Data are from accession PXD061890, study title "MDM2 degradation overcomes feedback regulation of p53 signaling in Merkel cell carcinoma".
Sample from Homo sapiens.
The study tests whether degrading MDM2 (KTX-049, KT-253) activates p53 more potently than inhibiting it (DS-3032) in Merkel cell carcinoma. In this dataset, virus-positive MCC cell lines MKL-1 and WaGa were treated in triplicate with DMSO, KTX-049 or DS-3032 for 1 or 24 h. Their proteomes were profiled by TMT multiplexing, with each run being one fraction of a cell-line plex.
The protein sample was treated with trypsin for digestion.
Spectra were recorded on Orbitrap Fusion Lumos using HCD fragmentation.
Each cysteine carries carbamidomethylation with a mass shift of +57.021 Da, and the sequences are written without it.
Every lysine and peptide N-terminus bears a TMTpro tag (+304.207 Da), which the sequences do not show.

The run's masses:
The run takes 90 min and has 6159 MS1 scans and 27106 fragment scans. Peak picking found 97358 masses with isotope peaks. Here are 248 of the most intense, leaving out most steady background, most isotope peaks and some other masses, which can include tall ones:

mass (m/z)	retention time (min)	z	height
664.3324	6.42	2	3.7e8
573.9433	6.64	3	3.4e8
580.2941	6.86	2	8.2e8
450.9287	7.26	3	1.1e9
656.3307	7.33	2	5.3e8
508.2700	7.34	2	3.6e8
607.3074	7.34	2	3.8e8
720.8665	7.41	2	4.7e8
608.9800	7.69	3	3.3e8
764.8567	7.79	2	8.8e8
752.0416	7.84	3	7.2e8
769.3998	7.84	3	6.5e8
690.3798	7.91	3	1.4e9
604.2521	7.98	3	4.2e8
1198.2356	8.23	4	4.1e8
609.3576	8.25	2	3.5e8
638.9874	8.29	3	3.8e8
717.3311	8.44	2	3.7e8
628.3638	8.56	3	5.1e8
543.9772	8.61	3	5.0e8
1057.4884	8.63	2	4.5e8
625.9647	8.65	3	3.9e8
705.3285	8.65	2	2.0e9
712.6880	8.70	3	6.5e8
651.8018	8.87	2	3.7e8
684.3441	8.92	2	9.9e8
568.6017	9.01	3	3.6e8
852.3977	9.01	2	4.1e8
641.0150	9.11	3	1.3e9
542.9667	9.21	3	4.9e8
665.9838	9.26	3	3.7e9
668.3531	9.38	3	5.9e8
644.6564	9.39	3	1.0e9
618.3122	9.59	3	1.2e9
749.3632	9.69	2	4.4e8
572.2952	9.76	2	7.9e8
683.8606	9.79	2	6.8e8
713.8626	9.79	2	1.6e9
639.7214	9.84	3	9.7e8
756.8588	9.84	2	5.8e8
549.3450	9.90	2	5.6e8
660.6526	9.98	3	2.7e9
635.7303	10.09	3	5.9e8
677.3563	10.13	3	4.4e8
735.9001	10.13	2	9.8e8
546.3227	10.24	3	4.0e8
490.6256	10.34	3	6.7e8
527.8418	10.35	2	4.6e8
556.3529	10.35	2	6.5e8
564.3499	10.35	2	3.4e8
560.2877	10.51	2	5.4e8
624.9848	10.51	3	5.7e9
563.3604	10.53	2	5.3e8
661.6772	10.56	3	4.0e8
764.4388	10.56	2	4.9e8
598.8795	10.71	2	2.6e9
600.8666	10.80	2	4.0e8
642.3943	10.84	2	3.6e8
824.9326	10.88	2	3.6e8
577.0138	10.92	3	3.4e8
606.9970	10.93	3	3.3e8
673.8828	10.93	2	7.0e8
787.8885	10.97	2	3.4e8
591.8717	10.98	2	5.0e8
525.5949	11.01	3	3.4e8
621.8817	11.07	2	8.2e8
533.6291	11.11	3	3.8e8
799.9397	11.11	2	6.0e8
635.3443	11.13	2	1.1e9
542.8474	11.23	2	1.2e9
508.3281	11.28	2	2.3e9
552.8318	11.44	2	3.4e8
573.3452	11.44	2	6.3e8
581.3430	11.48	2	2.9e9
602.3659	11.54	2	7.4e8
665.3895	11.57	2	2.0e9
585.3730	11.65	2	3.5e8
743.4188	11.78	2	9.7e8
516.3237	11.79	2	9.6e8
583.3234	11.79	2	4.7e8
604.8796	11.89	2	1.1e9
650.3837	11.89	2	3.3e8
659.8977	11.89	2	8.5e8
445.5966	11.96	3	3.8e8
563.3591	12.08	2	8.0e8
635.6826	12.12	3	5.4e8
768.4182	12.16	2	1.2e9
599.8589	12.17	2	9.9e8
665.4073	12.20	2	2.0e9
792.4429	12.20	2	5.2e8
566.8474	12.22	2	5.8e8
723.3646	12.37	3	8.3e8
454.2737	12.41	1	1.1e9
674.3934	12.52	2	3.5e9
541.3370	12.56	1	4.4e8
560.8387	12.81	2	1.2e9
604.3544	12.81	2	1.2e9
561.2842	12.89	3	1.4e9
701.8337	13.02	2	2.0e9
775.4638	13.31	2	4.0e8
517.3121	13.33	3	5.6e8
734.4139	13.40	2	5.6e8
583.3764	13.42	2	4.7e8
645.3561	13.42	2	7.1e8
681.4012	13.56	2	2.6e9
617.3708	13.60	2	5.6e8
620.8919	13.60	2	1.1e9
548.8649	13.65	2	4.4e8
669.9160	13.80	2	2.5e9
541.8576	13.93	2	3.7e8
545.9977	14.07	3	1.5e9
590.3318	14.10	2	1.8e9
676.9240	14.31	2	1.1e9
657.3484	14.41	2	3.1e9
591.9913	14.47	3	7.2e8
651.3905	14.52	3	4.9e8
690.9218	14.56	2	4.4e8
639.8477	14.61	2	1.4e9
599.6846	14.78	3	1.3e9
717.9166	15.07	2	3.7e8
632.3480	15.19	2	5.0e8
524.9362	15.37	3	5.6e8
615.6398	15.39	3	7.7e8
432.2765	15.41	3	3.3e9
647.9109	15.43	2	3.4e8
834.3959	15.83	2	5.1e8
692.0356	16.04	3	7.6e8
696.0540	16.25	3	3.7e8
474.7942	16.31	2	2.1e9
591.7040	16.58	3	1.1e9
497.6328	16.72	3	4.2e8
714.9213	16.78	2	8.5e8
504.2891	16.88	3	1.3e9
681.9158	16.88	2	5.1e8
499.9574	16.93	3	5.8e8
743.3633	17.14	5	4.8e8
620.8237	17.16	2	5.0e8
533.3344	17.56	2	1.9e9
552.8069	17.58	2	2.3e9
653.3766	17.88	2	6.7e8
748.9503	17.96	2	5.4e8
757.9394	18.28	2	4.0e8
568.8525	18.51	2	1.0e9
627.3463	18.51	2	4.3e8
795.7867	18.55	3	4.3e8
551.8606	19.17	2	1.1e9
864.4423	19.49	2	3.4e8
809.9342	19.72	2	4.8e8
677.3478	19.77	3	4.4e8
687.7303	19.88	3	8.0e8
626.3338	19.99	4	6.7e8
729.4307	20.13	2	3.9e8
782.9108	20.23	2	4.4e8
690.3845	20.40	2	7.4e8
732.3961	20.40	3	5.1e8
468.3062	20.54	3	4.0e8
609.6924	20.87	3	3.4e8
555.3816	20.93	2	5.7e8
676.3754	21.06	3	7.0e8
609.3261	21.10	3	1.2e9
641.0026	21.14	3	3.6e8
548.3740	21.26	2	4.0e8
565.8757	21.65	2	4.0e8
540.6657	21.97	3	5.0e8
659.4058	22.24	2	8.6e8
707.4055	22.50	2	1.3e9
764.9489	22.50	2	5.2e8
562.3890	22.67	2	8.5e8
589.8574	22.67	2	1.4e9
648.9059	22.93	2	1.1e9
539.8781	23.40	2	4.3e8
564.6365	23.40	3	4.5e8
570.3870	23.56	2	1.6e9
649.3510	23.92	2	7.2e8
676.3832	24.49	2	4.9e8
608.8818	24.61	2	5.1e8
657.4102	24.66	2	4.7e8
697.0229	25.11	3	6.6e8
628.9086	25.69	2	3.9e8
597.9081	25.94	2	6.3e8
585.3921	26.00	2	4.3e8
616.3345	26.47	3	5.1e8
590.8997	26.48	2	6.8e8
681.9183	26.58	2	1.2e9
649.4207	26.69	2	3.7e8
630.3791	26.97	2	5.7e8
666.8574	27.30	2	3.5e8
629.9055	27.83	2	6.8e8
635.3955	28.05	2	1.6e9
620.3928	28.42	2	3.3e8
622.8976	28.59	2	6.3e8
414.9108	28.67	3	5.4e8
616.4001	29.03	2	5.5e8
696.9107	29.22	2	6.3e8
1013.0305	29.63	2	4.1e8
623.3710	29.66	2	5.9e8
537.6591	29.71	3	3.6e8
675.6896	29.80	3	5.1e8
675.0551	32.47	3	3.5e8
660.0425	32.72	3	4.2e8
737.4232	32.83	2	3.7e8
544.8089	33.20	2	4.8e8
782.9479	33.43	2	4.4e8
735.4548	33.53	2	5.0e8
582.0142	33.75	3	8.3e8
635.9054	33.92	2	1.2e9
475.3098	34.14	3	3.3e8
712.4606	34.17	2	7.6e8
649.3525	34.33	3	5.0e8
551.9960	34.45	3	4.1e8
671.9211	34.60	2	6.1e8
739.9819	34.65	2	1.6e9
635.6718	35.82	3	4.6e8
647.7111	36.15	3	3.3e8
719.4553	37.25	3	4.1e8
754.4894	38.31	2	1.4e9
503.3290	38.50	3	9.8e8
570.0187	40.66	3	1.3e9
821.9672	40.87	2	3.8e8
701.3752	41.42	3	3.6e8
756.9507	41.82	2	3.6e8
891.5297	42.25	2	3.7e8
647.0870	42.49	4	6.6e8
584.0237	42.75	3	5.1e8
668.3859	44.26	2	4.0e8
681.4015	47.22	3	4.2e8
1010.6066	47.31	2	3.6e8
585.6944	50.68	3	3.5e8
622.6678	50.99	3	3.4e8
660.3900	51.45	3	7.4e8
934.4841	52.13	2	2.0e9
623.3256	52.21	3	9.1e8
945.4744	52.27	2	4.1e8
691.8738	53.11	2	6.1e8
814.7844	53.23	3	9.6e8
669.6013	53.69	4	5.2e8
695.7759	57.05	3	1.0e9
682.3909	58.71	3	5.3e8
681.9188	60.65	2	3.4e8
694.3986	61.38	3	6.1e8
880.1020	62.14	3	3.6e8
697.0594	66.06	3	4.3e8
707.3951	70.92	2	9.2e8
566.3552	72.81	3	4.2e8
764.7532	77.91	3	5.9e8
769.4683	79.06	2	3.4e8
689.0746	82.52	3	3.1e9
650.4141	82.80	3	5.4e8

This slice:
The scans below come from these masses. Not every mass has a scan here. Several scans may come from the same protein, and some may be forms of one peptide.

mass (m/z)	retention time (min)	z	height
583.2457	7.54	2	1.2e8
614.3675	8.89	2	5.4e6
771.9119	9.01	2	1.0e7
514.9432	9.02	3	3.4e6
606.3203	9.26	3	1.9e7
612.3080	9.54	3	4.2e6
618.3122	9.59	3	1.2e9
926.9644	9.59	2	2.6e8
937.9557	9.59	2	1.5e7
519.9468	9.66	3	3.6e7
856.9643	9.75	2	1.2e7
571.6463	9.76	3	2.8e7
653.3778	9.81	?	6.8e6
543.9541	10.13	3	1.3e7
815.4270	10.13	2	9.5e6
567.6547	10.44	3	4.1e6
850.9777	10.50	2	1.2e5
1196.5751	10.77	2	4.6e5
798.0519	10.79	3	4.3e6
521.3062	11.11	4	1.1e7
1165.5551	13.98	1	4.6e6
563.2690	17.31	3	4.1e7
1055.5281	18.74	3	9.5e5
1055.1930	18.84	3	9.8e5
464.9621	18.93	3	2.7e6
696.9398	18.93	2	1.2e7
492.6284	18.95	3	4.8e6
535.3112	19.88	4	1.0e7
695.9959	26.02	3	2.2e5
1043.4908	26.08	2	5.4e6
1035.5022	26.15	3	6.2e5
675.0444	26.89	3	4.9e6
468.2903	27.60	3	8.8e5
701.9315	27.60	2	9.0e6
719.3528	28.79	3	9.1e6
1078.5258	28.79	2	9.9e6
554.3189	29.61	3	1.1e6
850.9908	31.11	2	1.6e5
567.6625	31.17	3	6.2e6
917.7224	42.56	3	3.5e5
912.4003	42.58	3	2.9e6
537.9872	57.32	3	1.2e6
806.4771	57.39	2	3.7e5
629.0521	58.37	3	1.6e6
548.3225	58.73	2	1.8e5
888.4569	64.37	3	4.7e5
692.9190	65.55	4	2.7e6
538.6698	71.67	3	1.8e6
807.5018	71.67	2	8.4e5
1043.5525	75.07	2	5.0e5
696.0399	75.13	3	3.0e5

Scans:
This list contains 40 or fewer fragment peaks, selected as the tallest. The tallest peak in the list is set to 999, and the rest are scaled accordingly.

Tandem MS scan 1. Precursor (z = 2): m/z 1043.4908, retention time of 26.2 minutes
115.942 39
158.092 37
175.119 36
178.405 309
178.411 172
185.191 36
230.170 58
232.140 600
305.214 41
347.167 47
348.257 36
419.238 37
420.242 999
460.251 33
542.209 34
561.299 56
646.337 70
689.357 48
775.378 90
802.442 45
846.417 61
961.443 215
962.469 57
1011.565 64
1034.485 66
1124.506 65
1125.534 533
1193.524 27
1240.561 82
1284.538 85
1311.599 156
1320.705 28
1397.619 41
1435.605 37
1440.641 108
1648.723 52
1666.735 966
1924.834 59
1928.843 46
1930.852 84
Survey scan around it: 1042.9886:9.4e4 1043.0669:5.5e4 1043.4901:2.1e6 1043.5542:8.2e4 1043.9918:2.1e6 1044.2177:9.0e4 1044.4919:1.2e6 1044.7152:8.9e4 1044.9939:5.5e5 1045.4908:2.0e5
Sequence: DPEEADYCIQTLDGR [0.99]
Peak assignments:
158.09  y1-NH3
175.12  y1
232.14  y2
305.21  whole tag
347.17  y3
420.24  b1
460.25  y4
542.21  int(PEEAD)
561.30  y5
646.34  b3
689.36  y6
775.38  b4
802.44  y7
846.42  b5
961.44  b6
962.47  y8
1034.49  prec-H2O 2+
1124.51  b7
1125.53  y9
1240.56  y10
1284.54  b8
1311.60  y11
1397.62  b9
1440.64  y12
1648.72  y14-H2O
1666.74  y14

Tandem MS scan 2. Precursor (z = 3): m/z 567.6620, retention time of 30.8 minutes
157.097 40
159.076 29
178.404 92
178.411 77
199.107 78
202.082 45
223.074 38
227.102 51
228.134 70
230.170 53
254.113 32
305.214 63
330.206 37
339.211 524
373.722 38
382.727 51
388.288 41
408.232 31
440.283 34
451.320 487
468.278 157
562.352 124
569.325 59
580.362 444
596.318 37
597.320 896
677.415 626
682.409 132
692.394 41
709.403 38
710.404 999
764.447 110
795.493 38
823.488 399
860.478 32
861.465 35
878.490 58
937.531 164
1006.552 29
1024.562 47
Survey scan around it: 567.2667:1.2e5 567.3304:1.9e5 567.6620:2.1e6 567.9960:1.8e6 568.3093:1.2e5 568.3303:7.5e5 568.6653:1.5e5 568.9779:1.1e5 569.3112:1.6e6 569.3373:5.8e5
Sequence: YEILNSPEK [0.99]
Peak assignments:
199.11  int(PE-CO)
202.08  int(NS)
227.10  int(PE)
228.13  int(LN)
305.21  whole tag
330.21  y3-H2O 2+
339.21  y3 2+
373.72  y4-H2O 2+
382.73  y4 2+
440.28  a1
451.32  y1
468.28  b1
562.35  y2-H2O
569.33  a2
580.36  y2
597.32  b2
677.42  y3
682.41  a3
692.39  b3-H2O
710.40  b3
764.45  y4
795.49  a4
823.49  b4
860.48  y5-H2O
861.47  y5-NH3
878.49  y5
937.53  b5
1006.55  b6-H2O
1024.56  b6

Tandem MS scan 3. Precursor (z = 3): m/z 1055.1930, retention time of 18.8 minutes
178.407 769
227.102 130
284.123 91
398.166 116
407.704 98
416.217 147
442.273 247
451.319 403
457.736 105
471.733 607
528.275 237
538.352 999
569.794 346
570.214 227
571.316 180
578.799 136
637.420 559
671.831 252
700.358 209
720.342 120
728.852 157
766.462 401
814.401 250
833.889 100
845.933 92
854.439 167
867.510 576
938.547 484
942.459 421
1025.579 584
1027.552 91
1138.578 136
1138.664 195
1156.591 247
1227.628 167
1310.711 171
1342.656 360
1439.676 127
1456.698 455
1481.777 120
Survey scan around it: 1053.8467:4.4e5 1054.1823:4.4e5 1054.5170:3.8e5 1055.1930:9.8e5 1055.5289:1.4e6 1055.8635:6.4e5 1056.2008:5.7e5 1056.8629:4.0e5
Sequence: HEENQLTADNPEGNGDLSATEVSK [0.99]
Peak assignments:
227.10  int(PE)
284.12  int(PEG)
398.17  int(ADNP)
407.70  b4 2+
442.27  b1
451.32  y1
471.73  b5 2+
528.28  b6 2+
538.35  y2
569.79  b7-H2O 2+
570.21  int(PEGNGD)
571.32  b2
578.80  b7 2+
637.42  y3
671.83  b9 2+
700.36  b3
720.34  b10-NH3 2+
728.85  b10 2+
766.46  y4
814.40  b4
845.93  y14-NH3 2+
854.44  y14 2+
867.51  y5
938.55  y6
942.46  b5
1025.58  y7
1138.58  b7-H2O
1138.66  y8
1156.59  b7
1227.63  b8
1310.71  y10
1342.66  b9
1439.68  b10-NH3
1456.70  b10
1481.78  y12

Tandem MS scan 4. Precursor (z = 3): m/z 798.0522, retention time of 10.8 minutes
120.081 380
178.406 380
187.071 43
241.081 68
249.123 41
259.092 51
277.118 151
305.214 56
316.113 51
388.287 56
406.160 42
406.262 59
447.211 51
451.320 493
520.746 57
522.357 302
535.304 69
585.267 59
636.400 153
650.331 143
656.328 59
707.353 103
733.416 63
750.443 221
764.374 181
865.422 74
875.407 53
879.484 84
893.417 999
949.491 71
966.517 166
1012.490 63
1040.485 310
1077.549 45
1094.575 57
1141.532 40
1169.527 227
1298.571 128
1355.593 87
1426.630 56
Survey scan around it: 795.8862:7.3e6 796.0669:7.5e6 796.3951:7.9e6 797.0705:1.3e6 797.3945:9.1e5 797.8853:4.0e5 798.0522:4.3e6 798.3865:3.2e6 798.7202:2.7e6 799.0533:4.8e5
Sequence: TEDGGEFEEGASENNAK [0.99]
Peak assignments:
120.08  immonium F
187.07  int(GE)
241.08  int(EE-H2O)
249.12  int(EF-CO)
259.09  int(EE)
277.12  int(EF)
305.21  whole tag
316.11  int(EEG)
406.16  int(EFE)
406.26  b1
451.32  y1
522.36  y2
535.30  b2
636.40  y3
650.33  b3
707.35  b4
733.42  y4-NH3
750.44  y4
764.37  b5
865.42  a6
875.41  b6-H2O
879.48  y5
893.42  b6
949.49  y6-NH3
966.52  y6
1012.49  a7
1040.49  b7
1077.55  y8-NH3
1094.58  y8
1141.53  a8
1169.53  b8
1298.57  b9
1355.59  b10
1426.63  b11

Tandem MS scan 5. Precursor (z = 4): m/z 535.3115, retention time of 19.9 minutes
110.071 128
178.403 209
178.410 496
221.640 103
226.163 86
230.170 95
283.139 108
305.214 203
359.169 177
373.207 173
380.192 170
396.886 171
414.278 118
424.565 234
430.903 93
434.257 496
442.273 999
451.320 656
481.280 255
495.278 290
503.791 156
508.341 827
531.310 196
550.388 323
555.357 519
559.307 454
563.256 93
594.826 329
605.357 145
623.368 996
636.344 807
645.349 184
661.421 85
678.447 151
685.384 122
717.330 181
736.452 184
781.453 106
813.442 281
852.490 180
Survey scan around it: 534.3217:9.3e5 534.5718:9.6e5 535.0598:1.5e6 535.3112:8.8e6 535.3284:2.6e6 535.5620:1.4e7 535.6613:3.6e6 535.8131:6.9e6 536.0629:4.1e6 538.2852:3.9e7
Sequence: HIPEAHQATLLDGK [0.99]
Peak assignments:
110.07  immonium H
221.64  b1 2+
226.16  y1 2+
305.21  whole tag
373.21  b7 3+
396.89  b8 3+
414.28  a1
442.27  b1
451.32  y1
495.28  b6 2+
508.34  y2
555.36  b2
559.31  b7 2+
563.26  int(PEAHQ)
594.83  b8 2+
605.36  y3-H2O
623.37  y3
636.34  b9-H2O 2+
645.35  b9 2+
736.45  y4
781.45  b4
852.49  b5

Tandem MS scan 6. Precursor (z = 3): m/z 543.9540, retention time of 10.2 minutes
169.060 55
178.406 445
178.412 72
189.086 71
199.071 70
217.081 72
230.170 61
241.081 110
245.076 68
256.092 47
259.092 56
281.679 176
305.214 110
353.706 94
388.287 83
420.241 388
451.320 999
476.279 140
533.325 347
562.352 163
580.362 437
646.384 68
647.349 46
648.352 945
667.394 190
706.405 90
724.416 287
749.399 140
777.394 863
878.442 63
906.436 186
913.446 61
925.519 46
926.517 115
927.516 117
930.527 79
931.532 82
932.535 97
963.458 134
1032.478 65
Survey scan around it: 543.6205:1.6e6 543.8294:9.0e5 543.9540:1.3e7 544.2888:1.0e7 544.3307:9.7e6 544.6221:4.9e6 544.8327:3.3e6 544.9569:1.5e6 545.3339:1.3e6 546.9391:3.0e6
Sequence: DLDEEGSEK [0.99]
Peak assignments:
189.09  int(SE-CO)
199.07  int(SE-H2O)
217.08  int(SE)
241.08  int(EE-H2O)
245.08  int(DE)
259.09  int(EE)
281.68  y2-H2O 2+
305.21  whole tag
353.71  y4-H2O 2+
420.24  b1
451.32  y1
533.33  b2
562.35  y2-H2O
580.36  y2
648.35  b3
667.39  y3
706.41  y4-H2O
724.42  y4
749.40  a4
777.39  b4
878.44  a5
906.44  b5
963.46  b6
1032.48  b7-H2O

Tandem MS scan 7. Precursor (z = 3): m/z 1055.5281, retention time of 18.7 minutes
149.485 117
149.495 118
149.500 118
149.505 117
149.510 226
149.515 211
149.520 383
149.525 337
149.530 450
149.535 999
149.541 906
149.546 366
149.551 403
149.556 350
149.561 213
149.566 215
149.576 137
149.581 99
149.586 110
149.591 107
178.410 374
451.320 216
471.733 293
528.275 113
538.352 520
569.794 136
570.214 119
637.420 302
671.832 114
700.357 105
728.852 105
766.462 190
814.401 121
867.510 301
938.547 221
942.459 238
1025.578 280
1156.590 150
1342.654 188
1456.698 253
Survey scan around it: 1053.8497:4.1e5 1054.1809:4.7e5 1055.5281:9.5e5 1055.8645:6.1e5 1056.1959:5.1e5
Sequence: HEENQLTADNPEGNGDLSATEVSK picked at isotope +1 [0.98]
Peak assignments:
451.32  y1
471.73  b5 2+
528.28  b6 2+
538.35  y2
569.79  b7-H2O 2+
570.21  int(PEGNGD)
637.42  y3
671.83  b9 2+
700.36  b3
728.85  b10 2+
766.46  y4
814.40  b4
867.51  y5
938.55  y6
942.46  b5
1025.58  y7
1156.59  b7
1342.65  b9
1456.70  b10

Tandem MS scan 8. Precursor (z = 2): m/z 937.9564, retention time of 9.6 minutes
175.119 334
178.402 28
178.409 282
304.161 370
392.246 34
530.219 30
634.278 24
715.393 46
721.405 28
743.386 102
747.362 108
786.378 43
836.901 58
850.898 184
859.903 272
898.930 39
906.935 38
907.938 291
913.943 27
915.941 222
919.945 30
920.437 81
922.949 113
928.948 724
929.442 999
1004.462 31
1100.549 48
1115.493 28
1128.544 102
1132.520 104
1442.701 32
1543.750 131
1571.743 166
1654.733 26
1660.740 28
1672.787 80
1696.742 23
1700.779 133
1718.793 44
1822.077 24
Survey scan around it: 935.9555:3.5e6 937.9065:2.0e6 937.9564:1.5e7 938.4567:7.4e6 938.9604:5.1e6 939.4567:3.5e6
Sequence: SVTEQGAELSNEER and a sodium ion in place of a proton (+21.982 Da), position not fixed by the fragments [0.90]
Peak assignments:
175.12  y1
304.16  y2
392.25  b1
530.22  y4-NH3
634.28  y5
715.39  a4
743.39  b4
747.36  y6
928.95  prec-H2O 2+
929.44  prec-NH3 2+
1004.46  y9
1100.55  a8
1115.49  y10-NH3
1128.54  b8
1132.52  y10
1442.70  b11
1543.75  a12
1571.74  b12
1672.79  a13
1700.78  b13

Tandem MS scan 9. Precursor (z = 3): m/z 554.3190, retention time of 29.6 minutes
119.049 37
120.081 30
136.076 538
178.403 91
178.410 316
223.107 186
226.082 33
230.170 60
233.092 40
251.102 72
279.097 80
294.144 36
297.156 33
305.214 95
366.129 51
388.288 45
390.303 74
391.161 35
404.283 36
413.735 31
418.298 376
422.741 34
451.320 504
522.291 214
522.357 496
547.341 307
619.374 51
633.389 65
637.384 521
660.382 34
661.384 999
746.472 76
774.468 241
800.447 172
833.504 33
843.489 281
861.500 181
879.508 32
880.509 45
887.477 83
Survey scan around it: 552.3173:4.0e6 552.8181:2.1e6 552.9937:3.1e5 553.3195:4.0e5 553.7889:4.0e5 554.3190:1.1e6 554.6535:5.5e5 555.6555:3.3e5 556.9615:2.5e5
Sequence: IENLSYDAK [0.99]
Peak assignments:
136.08  immonium Y
223.11  int(SY-CO)
233.09  int(SY-H2O)
251.10  int(SY)
279.10  int(YD)
305.21  whole tag
366.13  int(SYD)
390.30  a1
418.30  b1
451.32  y1
522.36  y2
547.34  b2
619.37  y3-H2O
633.39  a3
637.38  y3
661.38  b3
746.47  a4
774.47  b4
800.45  y4
833.50  a5
843.49  b5-H2O
861.50  b5
887.48  y5

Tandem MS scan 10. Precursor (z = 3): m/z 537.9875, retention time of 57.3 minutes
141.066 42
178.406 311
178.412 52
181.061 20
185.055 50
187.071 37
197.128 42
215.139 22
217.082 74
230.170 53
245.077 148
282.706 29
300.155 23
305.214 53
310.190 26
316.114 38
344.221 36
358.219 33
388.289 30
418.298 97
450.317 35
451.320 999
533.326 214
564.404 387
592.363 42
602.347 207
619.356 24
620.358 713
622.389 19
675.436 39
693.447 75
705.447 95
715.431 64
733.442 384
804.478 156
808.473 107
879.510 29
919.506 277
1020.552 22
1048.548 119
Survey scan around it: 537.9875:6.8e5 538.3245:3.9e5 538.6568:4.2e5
Sequence: LDSLADELK [0.99]
Peak assignments:
187.07  int(AD)
217.08  int(DE-CO)
245.08  int(DE)
282.71  y2 2+
300.16  int(LAD)
305.21  whole tag
316.11  int(ADE)
418.30  b1
451.32  y1
533.33  b2
564.40  y2
592.36  a3
602.35  b3-H2O
620.36  b3
675.44  y3-H2O
693.45  y3
705.45  a4
715.43  b4-H2O
733.44  b4
804.48  b5
808.47  y4
879.51  y5
919.51  b6
1020.55  a7
1048.55  b7

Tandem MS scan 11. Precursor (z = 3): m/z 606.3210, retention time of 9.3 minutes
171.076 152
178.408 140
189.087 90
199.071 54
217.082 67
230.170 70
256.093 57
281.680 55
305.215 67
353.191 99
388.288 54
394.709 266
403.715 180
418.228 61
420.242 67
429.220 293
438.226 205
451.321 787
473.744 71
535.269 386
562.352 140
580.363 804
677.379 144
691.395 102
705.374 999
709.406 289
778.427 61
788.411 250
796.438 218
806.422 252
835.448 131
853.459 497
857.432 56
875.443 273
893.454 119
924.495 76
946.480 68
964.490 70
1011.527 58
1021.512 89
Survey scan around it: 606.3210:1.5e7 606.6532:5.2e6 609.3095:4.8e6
Sequence: DDAVTSAGSEEK [0.99]
Peak assignments:
171.08  int(TS-H2O)
189.09  int(TS)
199.07  int(SE-H2O)
217.08  int(SE)
281.68  y2-H2O 2+
305.22  whole tag
418.23  y5-H2O 2+
420.24  b1
451.32  y1
535.27  b2
562.35  y2-H2O
580.36  y2
677.38  a4
691.40  y3-H2O
705.37  b4
709.41  y3
778.43  y4-H2O
788.41  b5-H2O
796.44  y4
806.42  b5
835.45  y5-H2O
853.46  y5
875.44  b6-H2O
893.45  b6
924.50  y6
946.48  b7-H2O
964.49  b7
1011.53  y7
1021.51  b8

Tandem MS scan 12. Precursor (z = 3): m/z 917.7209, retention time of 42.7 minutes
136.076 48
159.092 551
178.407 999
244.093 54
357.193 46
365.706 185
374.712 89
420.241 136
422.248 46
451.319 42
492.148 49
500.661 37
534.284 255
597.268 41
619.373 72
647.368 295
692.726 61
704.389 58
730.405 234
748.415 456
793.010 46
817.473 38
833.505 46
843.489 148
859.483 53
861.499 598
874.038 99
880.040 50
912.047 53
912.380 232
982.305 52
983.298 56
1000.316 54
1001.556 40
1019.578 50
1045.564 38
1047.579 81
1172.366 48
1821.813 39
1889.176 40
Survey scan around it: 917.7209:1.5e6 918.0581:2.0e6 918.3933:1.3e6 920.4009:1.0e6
Sequence: DNLTLWTSDTQGDEAEAGEGGEN with a calcium ion in place of two protons (+37.947 Da) (unlocalised) [0.40]
Peak assignments:
159.09  immonium W
244.09  y2-H2O
420.24  b1
534.28  b2
619.37  a3
647.37  b3
730.41  b4-H2O
748.42  b4
833.51  a5
843.49  b5-H2O
861.50  b5
912.05  prec-NH3 3+
982.31  y10-H2O
983.30  y10-NH3
1000.32  y10
1019.58  a6
1047.58  b6
1172.37  y12

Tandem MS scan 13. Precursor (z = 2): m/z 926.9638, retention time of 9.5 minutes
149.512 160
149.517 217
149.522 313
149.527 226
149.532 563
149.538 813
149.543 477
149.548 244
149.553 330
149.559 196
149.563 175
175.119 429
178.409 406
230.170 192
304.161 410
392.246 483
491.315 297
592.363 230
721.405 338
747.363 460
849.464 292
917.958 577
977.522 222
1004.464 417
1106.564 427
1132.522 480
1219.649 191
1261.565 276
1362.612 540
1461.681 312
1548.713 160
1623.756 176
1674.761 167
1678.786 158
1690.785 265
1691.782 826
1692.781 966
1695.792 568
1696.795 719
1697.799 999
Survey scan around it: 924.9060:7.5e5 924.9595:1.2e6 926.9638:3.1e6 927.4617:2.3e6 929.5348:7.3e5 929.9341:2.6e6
Compared with scan 8, the neutral mass is about 21.99 Da lighter. Shared peaks include that scan's b1, y1, y2, y6, y9 and y10. Moved by the same mass: scan 8's b4 to 721.41, b8 to 1106.56.
Sequence: SVTEQGAELSNEER [0.99]
Peak assignments:
175.12  y1
304.16  y2
392.25  b1
491.32  b2
592.36  b3
721.41  b4
747.36  y6
849.46  b5
917.96  prec-H2O 2+
977.52  b7
1004.46  y9
1106.56  b8
1132.52  y10
1219.65  b9
1261.57  y11
1362.61  y12
1461.68  y13

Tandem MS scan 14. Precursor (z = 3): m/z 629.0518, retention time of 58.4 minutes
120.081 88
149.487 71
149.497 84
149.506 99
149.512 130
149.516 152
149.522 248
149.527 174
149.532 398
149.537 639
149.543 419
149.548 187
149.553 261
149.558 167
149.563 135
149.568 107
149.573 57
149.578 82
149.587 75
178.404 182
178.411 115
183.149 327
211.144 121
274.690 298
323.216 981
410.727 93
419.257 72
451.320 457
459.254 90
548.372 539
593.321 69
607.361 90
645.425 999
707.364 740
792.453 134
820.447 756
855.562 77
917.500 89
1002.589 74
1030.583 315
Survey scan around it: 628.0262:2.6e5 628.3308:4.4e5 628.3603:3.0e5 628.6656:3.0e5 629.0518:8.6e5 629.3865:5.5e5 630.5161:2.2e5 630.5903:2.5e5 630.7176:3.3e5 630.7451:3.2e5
Sequence: NSSNLPLPLPPK [0.99]
Peak assignments:
183.15  int(LP-CO)
211.14  int(LP)
274.69  y2 2+
323.22  y3 2+
419.26  b1
451.32  y1
548.37  y2
593.32  b3
645.43  y3
707.36  b4
792.45  a5
820.45  b5
855.56  y5
917.50  b6
1002.59  a7
1030.58  b7

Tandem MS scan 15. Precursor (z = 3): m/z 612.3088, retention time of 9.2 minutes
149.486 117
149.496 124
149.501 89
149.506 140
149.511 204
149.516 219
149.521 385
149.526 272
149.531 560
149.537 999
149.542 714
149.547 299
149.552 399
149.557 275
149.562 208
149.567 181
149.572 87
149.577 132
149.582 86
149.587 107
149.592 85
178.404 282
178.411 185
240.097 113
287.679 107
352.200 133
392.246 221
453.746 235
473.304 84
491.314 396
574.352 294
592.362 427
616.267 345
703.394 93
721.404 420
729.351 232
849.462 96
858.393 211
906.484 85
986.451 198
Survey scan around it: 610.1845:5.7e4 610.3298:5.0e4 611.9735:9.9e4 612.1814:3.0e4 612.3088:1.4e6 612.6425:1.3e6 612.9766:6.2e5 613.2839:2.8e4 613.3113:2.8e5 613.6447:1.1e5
Sequence: SVTEQGAELS[-18.0106]NEER [0.40]; SVTEQGAELSNEE[-18.0106]R [0.25]; SVTEQGAELSNE[-18.0106]ER [0.25]
Peak assignments under the best match:
392.25  b1
473.30  b2-H2O
491.31  b2
574.35  b3-H2O
592.36  b3
616.27  y5
703.39  b4-H2O
721.40  b4
729.35  y6
849.46  b5
858.39  y7
906.48  b6
986.45  y9

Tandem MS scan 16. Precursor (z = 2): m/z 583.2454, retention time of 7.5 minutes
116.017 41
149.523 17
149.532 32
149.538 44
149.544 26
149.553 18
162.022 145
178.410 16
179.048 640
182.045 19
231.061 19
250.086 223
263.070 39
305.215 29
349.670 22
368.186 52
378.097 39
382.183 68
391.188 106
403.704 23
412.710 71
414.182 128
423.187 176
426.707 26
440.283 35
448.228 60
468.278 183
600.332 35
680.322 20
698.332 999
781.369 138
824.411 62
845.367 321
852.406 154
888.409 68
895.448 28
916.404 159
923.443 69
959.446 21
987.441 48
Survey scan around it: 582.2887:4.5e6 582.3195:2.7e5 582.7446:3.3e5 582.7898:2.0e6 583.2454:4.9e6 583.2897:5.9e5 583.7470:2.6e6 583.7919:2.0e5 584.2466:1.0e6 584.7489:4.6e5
Sequence: YDDM[+15.9949]AAC [0.99]
Peak assignments:
179.05  y1
231.06  int(DD)
250.09  y2
263.07  int(DM[+15.9949])
305.22  whole tag
378.10  int(DDM[+15.9949])
440.28  a1
468.28  b1
680.32  b3-H2O
698.33  b3
781.37  b4-CH4SO
845.37  b4
852.41  b5-CH4SO
888.41  a5
916.40  b5
923.44  b6-CH4SO
959.45  a6
987.44  b6

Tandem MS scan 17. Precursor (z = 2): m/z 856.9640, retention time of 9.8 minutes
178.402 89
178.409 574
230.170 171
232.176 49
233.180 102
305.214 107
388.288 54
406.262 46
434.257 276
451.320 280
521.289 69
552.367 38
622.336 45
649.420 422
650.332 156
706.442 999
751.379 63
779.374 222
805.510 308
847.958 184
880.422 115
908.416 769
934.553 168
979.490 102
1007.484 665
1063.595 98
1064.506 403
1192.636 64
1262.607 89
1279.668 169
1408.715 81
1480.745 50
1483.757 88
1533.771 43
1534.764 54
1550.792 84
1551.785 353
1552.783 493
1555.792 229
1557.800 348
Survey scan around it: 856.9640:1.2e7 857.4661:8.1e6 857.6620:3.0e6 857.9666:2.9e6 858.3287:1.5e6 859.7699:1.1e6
Sequence: ESEEEVGPTK [0.99]
Peak assignments:
305.21  whole tag
406.26  a1
434.26  b1
451.32  y1
521.29  b2
552.37  y2
622.34  a3
649.42  y3
650.33  b3
706.44  y4
751.38  a4
779.37  b4
805.51  y5
847.96  prec-H2O 2+
880.42  a5
908.42  b5
934.55  y6
979.49  a6
1007.48  b6
1063.60  y7
1064.51  b7
1192.64  y8
1262.61  b9
1279.67  y9

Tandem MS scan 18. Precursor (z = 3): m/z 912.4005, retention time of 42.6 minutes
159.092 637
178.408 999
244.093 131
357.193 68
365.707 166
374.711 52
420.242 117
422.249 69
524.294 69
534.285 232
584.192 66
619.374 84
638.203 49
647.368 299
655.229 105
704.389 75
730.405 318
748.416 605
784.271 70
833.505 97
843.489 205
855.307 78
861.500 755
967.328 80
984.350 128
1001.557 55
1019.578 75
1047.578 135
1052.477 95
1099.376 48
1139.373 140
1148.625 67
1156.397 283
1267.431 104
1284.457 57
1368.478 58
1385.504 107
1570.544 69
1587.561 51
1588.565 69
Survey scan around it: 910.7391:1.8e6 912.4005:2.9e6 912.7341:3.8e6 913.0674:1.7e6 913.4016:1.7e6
Sequence: not identified

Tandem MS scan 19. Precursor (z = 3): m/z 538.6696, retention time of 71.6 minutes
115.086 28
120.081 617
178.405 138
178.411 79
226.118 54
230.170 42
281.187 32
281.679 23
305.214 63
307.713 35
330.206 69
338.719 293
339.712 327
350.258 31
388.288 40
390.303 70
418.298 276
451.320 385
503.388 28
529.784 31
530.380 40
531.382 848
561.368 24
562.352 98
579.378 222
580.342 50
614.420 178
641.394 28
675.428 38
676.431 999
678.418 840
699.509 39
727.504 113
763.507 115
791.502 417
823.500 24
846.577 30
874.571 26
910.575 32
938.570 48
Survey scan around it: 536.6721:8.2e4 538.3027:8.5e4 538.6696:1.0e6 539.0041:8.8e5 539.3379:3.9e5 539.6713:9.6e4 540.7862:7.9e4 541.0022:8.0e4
Sequence: LIM[+15.9949]LFPQK [0.99]
Peak assignments:
120.08  immonium F
226.12  int(PQ)
281.68  y2-NH3 2+
305.21  whole tag
330.21  y3-NH3 2+
338.72  y3 2+
390.30  a1
418.30  b1
451.32  y1
503.39  a2
531.38  b2
561.37  y2-H2O
562.35  y2-NH3
579.38  y2
614.42  b3-CH4SO
676.43  y3
678.42  b3
727.50  b4-CH4SO
763.51  a4
791.50  b4
823.50  y4
874.57  b5-CH4SO
910.58  a5
938.57  b5

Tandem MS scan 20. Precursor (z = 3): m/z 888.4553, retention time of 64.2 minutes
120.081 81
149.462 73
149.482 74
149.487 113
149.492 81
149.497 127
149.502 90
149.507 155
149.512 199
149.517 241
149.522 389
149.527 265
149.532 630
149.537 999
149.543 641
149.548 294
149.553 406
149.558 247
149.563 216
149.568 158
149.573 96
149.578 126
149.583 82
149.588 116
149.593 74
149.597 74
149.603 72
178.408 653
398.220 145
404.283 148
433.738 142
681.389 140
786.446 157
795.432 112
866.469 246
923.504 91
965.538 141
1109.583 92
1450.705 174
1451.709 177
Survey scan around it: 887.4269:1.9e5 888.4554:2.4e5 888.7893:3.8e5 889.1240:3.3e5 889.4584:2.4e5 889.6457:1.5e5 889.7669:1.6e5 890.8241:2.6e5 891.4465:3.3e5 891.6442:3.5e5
Sequence: VYNNAVFTPEDWHGIQEIAR [0.90]
Peak assignments:
120.08  immonium F
404.28  b1
681.39  b3
786.45  y7
795.43  b4
866.47  b5
923.50  y8
965.54  b6
1109.58  y9
1450.71  y12
1451.71  y12 13C

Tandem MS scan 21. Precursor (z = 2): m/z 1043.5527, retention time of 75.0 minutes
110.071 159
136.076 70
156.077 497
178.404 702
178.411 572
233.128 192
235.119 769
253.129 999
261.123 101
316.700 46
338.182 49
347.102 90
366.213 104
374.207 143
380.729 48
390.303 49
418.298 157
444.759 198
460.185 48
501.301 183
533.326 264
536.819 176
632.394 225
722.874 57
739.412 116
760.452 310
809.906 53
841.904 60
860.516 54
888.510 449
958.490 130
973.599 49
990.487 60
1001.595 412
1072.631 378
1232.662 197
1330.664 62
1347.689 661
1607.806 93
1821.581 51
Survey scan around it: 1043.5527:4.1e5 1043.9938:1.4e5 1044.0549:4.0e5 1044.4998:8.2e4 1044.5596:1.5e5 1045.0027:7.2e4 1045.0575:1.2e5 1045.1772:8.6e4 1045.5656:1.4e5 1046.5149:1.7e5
Sequence: IDVQQLACDPYLLPH [0.99]
Peak assignments:
110.07  immonium H
136.08  immonium Y
156.08  y1
233.13  int(PY-CO)
235.12  y2-H2O
253.13  y2
261.12  int(PY)
347.10  int(ACD)
366.21  y3
374.21  int(PYL)
390.30  a1
418.30  b1
460.19  int(LACD)
533.33  b2
632.39  b3
739.41  y6
760.45  b4
860.52  a5
888.51  b5
973.60  a6
1001.60  b6
1072.63  b7
1232.66  b8
1330.66  b9-NH3
1347.69  b9
1607.81  b11

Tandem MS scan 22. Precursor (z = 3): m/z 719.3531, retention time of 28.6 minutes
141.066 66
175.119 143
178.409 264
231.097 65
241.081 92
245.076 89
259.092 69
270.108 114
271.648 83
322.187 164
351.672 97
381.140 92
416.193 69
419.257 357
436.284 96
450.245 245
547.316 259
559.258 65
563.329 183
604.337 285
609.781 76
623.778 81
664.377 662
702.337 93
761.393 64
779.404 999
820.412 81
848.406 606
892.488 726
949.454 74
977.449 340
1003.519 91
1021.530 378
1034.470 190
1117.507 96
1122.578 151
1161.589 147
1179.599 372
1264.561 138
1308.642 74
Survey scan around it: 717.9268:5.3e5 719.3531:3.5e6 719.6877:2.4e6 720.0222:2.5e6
Sequence: NQGDEEGTEIDTLQFR [0.99]
Peak assignments:
175.12  y1
231.10  int(TE)
241.08  int(EE-H2O)
245.08  int(DE)
259.09  int(EE)
322.19  y2
419.26  b1
450.25  y3
547.32  b2
563.33  y4
604.34  b3
664.38  y5
702.34  b4-NH3
761.39  y6-H2O
779.40  y6
820.41  a5
848.41  b5
892.49  y7
949.45  a6
977.45  b6
1003.52  y8-H2O
1021.53  y8
1034.47  b7
1117.51  b8-H2O
1122.58  y9
1161.59  y10-H2O
1179.60  y10
1264.56  b9
1308.64  y11

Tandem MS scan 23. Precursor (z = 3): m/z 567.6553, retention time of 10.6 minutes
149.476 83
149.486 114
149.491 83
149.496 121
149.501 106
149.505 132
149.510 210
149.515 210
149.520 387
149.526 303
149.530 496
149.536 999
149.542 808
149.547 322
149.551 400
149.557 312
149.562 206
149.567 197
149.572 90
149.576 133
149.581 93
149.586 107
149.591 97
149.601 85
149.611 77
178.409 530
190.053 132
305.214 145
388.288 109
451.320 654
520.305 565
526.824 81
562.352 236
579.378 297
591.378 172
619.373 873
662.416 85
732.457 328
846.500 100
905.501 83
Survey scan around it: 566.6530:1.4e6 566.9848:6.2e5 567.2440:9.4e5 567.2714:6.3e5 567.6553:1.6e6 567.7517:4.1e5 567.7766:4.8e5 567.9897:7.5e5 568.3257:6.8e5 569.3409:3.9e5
Sequence: SQVINEM[+15.9949]QK [0.99]
Peak assignments:
305.21  whole tag
451.32  y1
520.31  b2
562.35  y2-NH3
579.38  y2
591.38  a3
619.37  b3
662.42  y3-CH4SO
732.46  b4
846.50  b5
905.50  y5-CH4SO

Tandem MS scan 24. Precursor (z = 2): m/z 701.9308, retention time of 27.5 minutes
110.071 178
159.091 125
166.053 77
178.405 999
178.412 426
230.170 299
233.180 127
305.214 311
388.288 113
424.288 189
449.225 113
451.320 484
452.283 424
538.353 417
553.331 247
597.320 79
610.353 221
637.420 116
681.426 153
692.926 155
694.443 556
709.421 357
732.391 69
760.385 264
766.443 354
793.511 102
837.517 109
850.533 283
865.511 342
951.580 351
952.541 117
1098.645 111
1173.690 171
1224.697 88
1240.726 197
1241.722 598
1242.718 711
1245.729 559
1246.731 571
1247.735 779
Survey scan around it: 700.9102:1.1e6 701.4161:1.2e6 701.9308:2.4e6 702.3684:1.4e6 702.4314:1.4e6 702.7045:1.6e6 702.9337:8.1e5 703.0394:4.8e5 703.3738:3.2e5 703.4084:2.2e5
Sequence: FTGVGVSK [0.99]
Peak assignments:
305.21  whole tag
424.29  a1
451.32  y1
452.28  b1
538.35  y2
553.33  b2
610.35  b3
637.42  y3
681.43  a4
692.93  prec-H2O 2+
694.44  y4
709.42  b4
766.44  b5
793.51  y5
837.52  a6
850.53  y6
865.51  b6
951.58  y7
952.54  b7

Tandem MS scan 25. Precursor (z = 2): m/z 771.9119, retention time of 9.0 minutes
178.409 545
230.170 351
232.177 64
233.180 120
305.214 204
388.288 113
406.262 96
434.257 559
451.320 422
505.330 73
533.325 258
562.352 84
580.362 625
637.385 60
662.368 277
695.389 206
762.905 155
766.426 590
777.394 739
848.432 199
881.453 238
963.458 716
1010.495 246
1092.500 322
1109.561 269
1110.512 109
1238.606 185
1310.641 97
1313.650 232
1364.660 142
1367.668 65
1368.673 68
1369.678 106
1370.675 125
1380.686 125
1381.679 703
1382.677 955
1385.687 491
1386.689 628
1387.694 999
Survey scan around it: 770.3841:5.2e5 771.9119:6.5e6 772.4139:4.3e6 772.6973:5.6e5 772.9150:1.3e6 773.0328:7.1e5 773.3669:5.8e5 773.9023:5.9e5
Sequence: EVEDADEK [0.99]
Peak assignments:
305.21  whole tag
406.26  a1
434.26  b1
451.32  y1
505.33  a2
533.33  b2
562.35  y2-H2O
580.36  y2
662.37  b3
695.39  y3
762.91  prec-H2O 2+
766.43  y4
777.39  b4
848.43  b5
881.45  y5
963.46  b6
1010.50  y6
1092.50  b7
1109.56  y7

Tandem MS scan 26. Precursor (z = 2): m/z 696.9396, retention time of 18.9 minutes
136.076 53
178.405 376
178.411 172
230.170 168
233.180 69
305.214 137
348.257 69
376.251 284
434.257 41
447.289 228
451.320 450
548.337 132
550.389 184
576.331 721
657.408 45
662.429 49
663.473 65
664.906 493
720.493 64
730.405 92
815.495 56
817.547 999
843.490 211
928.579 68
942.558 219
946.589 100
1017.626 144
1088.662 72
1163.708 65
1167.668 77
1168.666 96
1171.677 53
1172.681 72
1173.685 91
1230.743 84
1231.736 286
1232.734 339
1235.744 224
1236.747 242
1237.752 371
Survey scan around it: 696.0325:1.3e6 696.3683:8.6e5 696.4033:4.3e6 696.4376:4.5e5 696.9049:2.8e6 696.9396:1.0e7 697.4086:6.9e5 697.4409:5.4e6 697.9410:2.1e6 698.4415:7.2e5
Sequence: AAEPGLVK [0.99]
Peak assignments:
305.21  whole tag
348.26  a1
376.25  b1
447.29  b2
451.32  y1
548.34  a3
550.39  y2
576.33  b3
663.47  y3
720.49  y4
730.41  b5
815.50  a6
817.55  y5
843.49  b6
928.58  y6-H2O
942.56  b7
946.59  y6
1017.63  y7

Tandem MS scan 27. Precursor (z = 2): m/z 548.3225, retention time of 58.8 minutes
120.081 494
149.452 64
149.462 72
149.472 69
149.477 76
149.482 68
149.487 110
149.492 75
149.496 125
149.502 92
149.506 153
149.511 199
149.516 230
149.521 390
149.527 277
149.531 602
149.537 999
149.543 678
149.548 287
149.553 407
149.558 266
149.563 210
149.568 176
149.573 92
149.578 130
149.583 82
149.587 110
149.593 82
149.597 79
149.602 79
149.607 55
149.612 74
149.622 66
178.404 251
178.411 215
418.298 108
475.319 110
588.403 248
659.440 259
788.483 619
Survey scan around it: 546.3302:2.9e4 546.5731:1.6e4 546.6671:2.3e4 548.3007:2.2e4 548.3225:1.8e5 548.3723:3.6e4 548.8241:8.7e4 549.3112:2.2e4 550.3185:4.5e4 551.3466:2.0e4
Sequence: IGIAEFAA [0.95]
Peak assignments:
120.08  immonium F
418.30  b1
475.32  b2
588.40  b3
659.44  b4
788.48  b5

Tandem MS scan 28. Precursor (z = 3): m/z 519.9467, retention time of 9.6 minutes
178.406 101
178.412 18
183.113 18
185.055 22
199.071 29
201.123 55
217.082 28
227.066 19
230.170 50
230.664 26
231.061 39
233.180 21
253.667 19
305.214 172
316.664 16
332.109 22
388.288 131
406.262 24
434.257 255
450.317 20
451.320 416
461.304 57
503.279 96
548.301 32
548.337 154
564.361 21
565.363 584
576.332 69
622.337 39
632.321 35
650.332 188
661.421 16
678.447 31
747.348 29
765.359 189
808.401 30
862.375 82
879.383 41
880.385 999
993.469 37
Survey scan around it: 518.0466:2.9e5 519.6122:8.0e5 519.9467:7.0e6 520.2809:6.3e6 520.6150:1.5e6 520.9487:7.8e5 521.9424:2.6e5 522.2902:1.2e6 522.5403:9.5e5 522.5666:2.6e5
Sequence: ESEDDLNK [0.99]
Peak assignments:
199.07  int(SE-H2O)
217.08  int(SE)
231.06  int(DD)
305.21  whole tag
332.11  int(SED)
406.26  a1
434.26  b1
451.32  y1
503.28  b2-H2O
548.34  y2-NH3
565.36  y2
622.34  a3
632.32  b3-H2O
650.33  b3
661.42  y3-NH3
678.45  y3
747.35  b4-H2O
765.36  b4
862.38  b5-H2O
880.39  b5
993.47  b6

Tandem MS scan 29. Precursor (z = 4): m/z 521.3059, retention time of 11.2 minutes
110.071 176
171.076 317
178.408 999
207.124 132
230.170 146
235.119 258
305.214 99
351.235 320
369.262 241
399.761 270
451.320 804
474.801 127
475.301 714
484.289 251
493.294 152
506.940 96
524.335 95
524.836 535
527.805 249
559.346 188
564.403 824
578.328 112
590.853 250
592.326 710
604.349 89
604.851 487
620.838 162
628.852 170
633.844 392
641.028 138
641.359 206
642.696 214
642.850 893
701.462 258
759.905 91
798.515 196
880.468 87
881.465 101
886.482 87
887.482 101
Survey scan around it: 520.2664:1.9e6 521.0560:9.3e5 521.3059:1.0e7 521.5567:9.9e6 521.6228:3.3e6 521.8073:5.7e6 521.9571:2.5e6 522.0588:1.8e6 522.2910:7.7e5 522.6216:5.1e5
Sequence: KDDSETPHLK [0.99]
Peak assignments:
110.07  immonium H
207.12  int(PH-CO)
235.12  int(PH)
305.21  whole tag
351.24  y3 2+
369.26  b1 2+
399.76  y4 2+
451.32  y1
484.29  b3 2+
506.94  b8 3+
527.81  b4 2+
564.40  y2
592.33  b5 2+
633.84  b6-H2O 2+
642.85  b6 2+
701.46  y3
759.91  b8 2+
798.52  y4

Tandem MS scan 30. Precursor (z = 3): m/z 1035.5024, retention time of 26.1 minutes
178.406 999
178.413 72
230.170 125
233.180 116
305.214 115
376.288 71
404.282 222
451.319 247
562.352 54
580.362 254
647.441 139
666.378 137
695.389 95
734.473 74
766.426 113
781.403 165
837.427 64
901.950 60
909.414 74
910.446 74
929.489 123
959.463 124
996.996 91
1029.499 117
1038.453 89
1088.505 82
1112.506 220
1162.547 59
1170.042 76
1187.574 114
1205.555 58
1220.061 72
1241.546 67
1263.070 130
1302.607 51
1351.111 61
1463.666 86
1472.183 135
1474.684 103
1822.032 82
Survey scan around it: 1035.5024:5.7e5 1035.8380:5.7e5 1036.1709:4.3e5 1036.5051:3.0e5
Sequence: VFDDESDEKEDEEYADEK [0.99]
Peak assignments:
305.21  whole tag
376.29  a1
404.28  b1
451.32  y1
562.35  y2-H2O
580.36  y2
666.38  b3
695.39  y3
766.43  y4
781.40  b4
837.43  b9 2+
901.95  b10 2+
910.45  b5
929.49  y5
959.46  b11 2+
997.00  y11 2+
1029.50  prec-H2O 3+
1088.51  b13 2+
1112.51  b7
1162.55  y14 2+
1170.04  b14 2+
1187.57  y7
1205.56  b15 2+
1220.06  y15 2+
1241.55  b8
1263.07  b16 2+
1302.61  y8
1351.11  y17 2+

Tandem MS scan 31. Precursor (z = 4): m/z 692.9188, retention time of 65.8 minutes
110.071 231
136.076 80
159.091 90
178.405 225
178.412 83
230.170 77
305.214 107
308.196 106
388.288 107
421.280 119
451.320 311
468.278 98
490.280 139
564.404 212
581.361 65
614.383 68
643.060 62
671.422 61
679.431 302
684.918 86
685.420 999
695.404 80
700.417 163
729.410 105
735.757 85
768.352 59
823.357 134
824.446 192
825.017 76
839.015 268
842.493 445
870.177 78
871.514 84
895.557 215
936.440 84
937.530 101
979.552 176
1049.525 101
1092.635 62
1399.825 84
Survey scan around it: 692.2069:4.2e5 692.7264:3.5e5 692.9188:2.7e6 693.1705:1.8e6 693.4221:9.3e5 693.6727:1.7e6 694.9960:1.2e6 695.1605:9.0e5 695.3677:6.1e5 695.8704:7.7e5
Sequence: YLNEIKPPIIHYDLK [0.99]
Peak assignments:
110.07  immonium H
136.08  immonium Y
305.21  whole tag
308.20  int(PPI)
421.28  int(PPII)
451.32  y1
468.28  b1
490.28  y5 2+
564.40  y2
581.36  b2
643.06  b11 3+
679.43  y3
685.42  b6 2+
695.40  b3
700.42  y9 2+
735.76  b13 3+
824.45  b4
839.02  b9 2+
842.49  y4
895.56  b10 2+
937.53  b5
979.55  y5
1092.64  y6
1399.83  y9

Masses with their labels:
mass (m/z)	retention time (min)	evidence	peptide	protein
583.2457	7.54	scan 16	YDDM[+15.9949]AAC	YWHAZ
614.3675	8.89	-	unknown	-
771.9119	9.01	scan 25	EVEDADEK	HTATSF1
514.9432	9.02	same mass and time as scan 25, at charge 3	EVEDADEK	HTATSF1
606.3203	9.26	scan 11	DDAVTSAGSEEK	BOD1L1
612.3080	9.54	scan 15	SVTEQGAELS[-18.0106]NEER (site uncertain)	YWHAZ
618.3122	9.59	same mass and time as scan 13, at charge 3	SVTEQGAELSNEER	YWHAZ
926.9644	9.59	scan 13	SVTEQGAELSNEER	YWHAZ
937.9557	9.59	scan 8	SVTEQGAELSNEER with a sodium ion in place of a proton (+21.982 Da); the site is not settled	YWHAZ
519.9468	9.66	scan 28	ESEDDLNK	HTATSF1
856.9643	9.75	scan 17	ESEEEVGPTK	HTATSF1
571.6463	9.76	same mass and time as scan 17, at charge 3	ESEEEVGPTK	HTATSF1
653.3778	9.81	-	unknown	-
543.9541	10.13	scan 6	DLDEEGSEK	HTATSF1
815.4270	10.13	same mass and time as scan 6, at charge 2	DLDEEGSEK	HTATSF1
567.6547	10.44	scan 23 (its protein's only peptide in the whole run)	SQVINEM[+15.9949]QK	ATG5 (rests on one peptide)
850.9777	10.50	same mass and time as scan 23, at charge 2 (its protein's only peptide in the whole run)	SQVINEM[+15.9949]QK	ATG5 (rests on one peptide)
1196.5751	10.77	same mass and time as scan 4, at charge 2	TEDGGEFEEGASENNAK	HTATSF1
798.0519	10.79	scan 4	TEDGGEFEEGASENNAK	HTATSF1
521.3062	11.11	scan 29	KDDSETPHLK	BOD1L1
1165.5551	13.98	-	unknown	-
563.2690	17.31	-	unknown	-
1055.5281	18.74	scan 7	HEENQLTADNPEGNGDLSATEVSK picked at isotope +1	BOD1L1
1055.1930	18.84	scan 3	HEENQLTADNPEGNGDLSATEVSK	BOD1L1
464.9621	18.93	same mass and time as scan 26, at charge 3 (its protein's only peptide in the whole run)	AAEPGLVK	SRRM3 (rests on one peptide)
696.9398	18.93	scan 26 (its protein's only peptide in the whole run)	AAEPGLVK	SRRM3 (rests on one peptide)
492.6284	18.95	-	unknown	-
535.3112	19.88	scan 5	HIPEAHQATLLDGK	BOD1L1
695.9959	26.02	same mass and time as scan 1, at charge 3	DPEEADYCIQTLDGR	HTATSF1
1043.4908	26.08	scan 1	DPEEADYCIQTLDGR	HTATSF1
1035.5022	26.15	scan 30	VFDDESDEKEDEEYADEK	HTATSF1
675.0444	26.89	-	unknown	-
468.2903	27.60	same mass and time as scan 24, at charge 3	FTGVGVSK	TLK2
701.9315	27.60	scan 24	FTGVGVSK	TLK2
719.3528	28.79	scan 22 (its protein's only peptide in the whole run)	NQGDEEGTEIDTLQFR	POLR1C (rests on one peptide)
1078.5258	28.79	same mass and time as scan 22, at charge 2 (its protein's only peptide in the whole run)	NQGDEEGTEIDTLQFR	POLR1C (rests on one peptide)
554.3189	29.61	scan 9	IENLSYDAK	SACS
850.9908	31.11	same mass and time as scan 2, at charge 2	YEILNSPEK	YWHAZ (or a close relative)
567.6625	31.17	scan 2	YEILNSPEK	YWHAZ (or a close relative)
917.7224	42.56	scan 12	DNLTLWTSDTQGDEAEAGEGGEN plus a calcium ion in place of two protons (+37.947 Da), site not determined (only a guess)	YWHAZ, if the peptide is right
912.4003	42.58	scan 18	unknown	-
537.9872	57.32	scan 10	LDSLADELK	SACS
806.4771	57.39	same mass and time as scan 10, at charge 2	LDSLADELK	SACS
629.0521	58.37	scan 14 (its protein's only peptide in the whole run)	NSSNLPLPLPPK	PIK3CB (rests on one peptide)
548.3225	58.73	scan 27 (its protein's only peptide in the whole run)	IGIAEFAA	LPCAT1 (rests on one peptide)
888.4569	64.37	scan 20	VYNNAVFTPEDWHGIQEIAR	SACS
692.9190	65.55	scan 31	YLNEIKPPIIHYDLK	TLK2 (or a close relative)
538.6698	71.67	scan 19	LIM[+15.9949]LFPQK	SACS
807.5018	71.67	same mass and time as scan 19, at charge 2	LIM[+15.9949]LFPQK	SACS
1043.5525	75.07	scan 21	IDVQQLACDPYLLPH	TLK2
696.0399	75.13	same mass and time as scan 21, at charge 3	IDVQQLACDPYLLPH	TLK2

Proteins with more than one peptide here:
- Scans 1, 4, 6, 17, 25, 28 and 30: 7 peptides of 17S U2 SnRNP complex component HTATSF1 (HTATSF1, O43719). These scans cover residues 321-335, 434-450, 520-537, 573-581, 637-654 and 688-695 of its 755 residues.
- Scans 2, 8, 13, 15 and 16: 3 peptides of 14-3-3 protein zeta/delta (YWHAZ, P63104). These scans cover residues 19-25, 28-41 and 179-187 of its 245 residues. 1 of the peptides could also come from a close relative. Scan 12 may belong here too.
- Scans 3, 5, 7, 11 and 29: 4 peptides of Biorientation of chromosomes in cell division protein 1-like 1 (BOD1L1, Q8NFC6). These scans cover residues 705-714, 1365-1378, 1651-1662 and 2347-2370 of its 3051 residues.
- Scans 9, 10, 19 and 20: 4 peptides of Sacsin (SACS, Q9NZJ4). These scans cover residues 158-177, 407-415, 3485-3493 and 3961-3968 of its 4579 residues.
- Scans 21, 24 and 31: 3 peptides of Serine/threonine-protein kinase tousled-like 2 (TLK2, Q86UE8). These scans cover residues 20-27, 580-594 and 730-744 of its 772 residues. 1 of the peptides could also come from a close relative.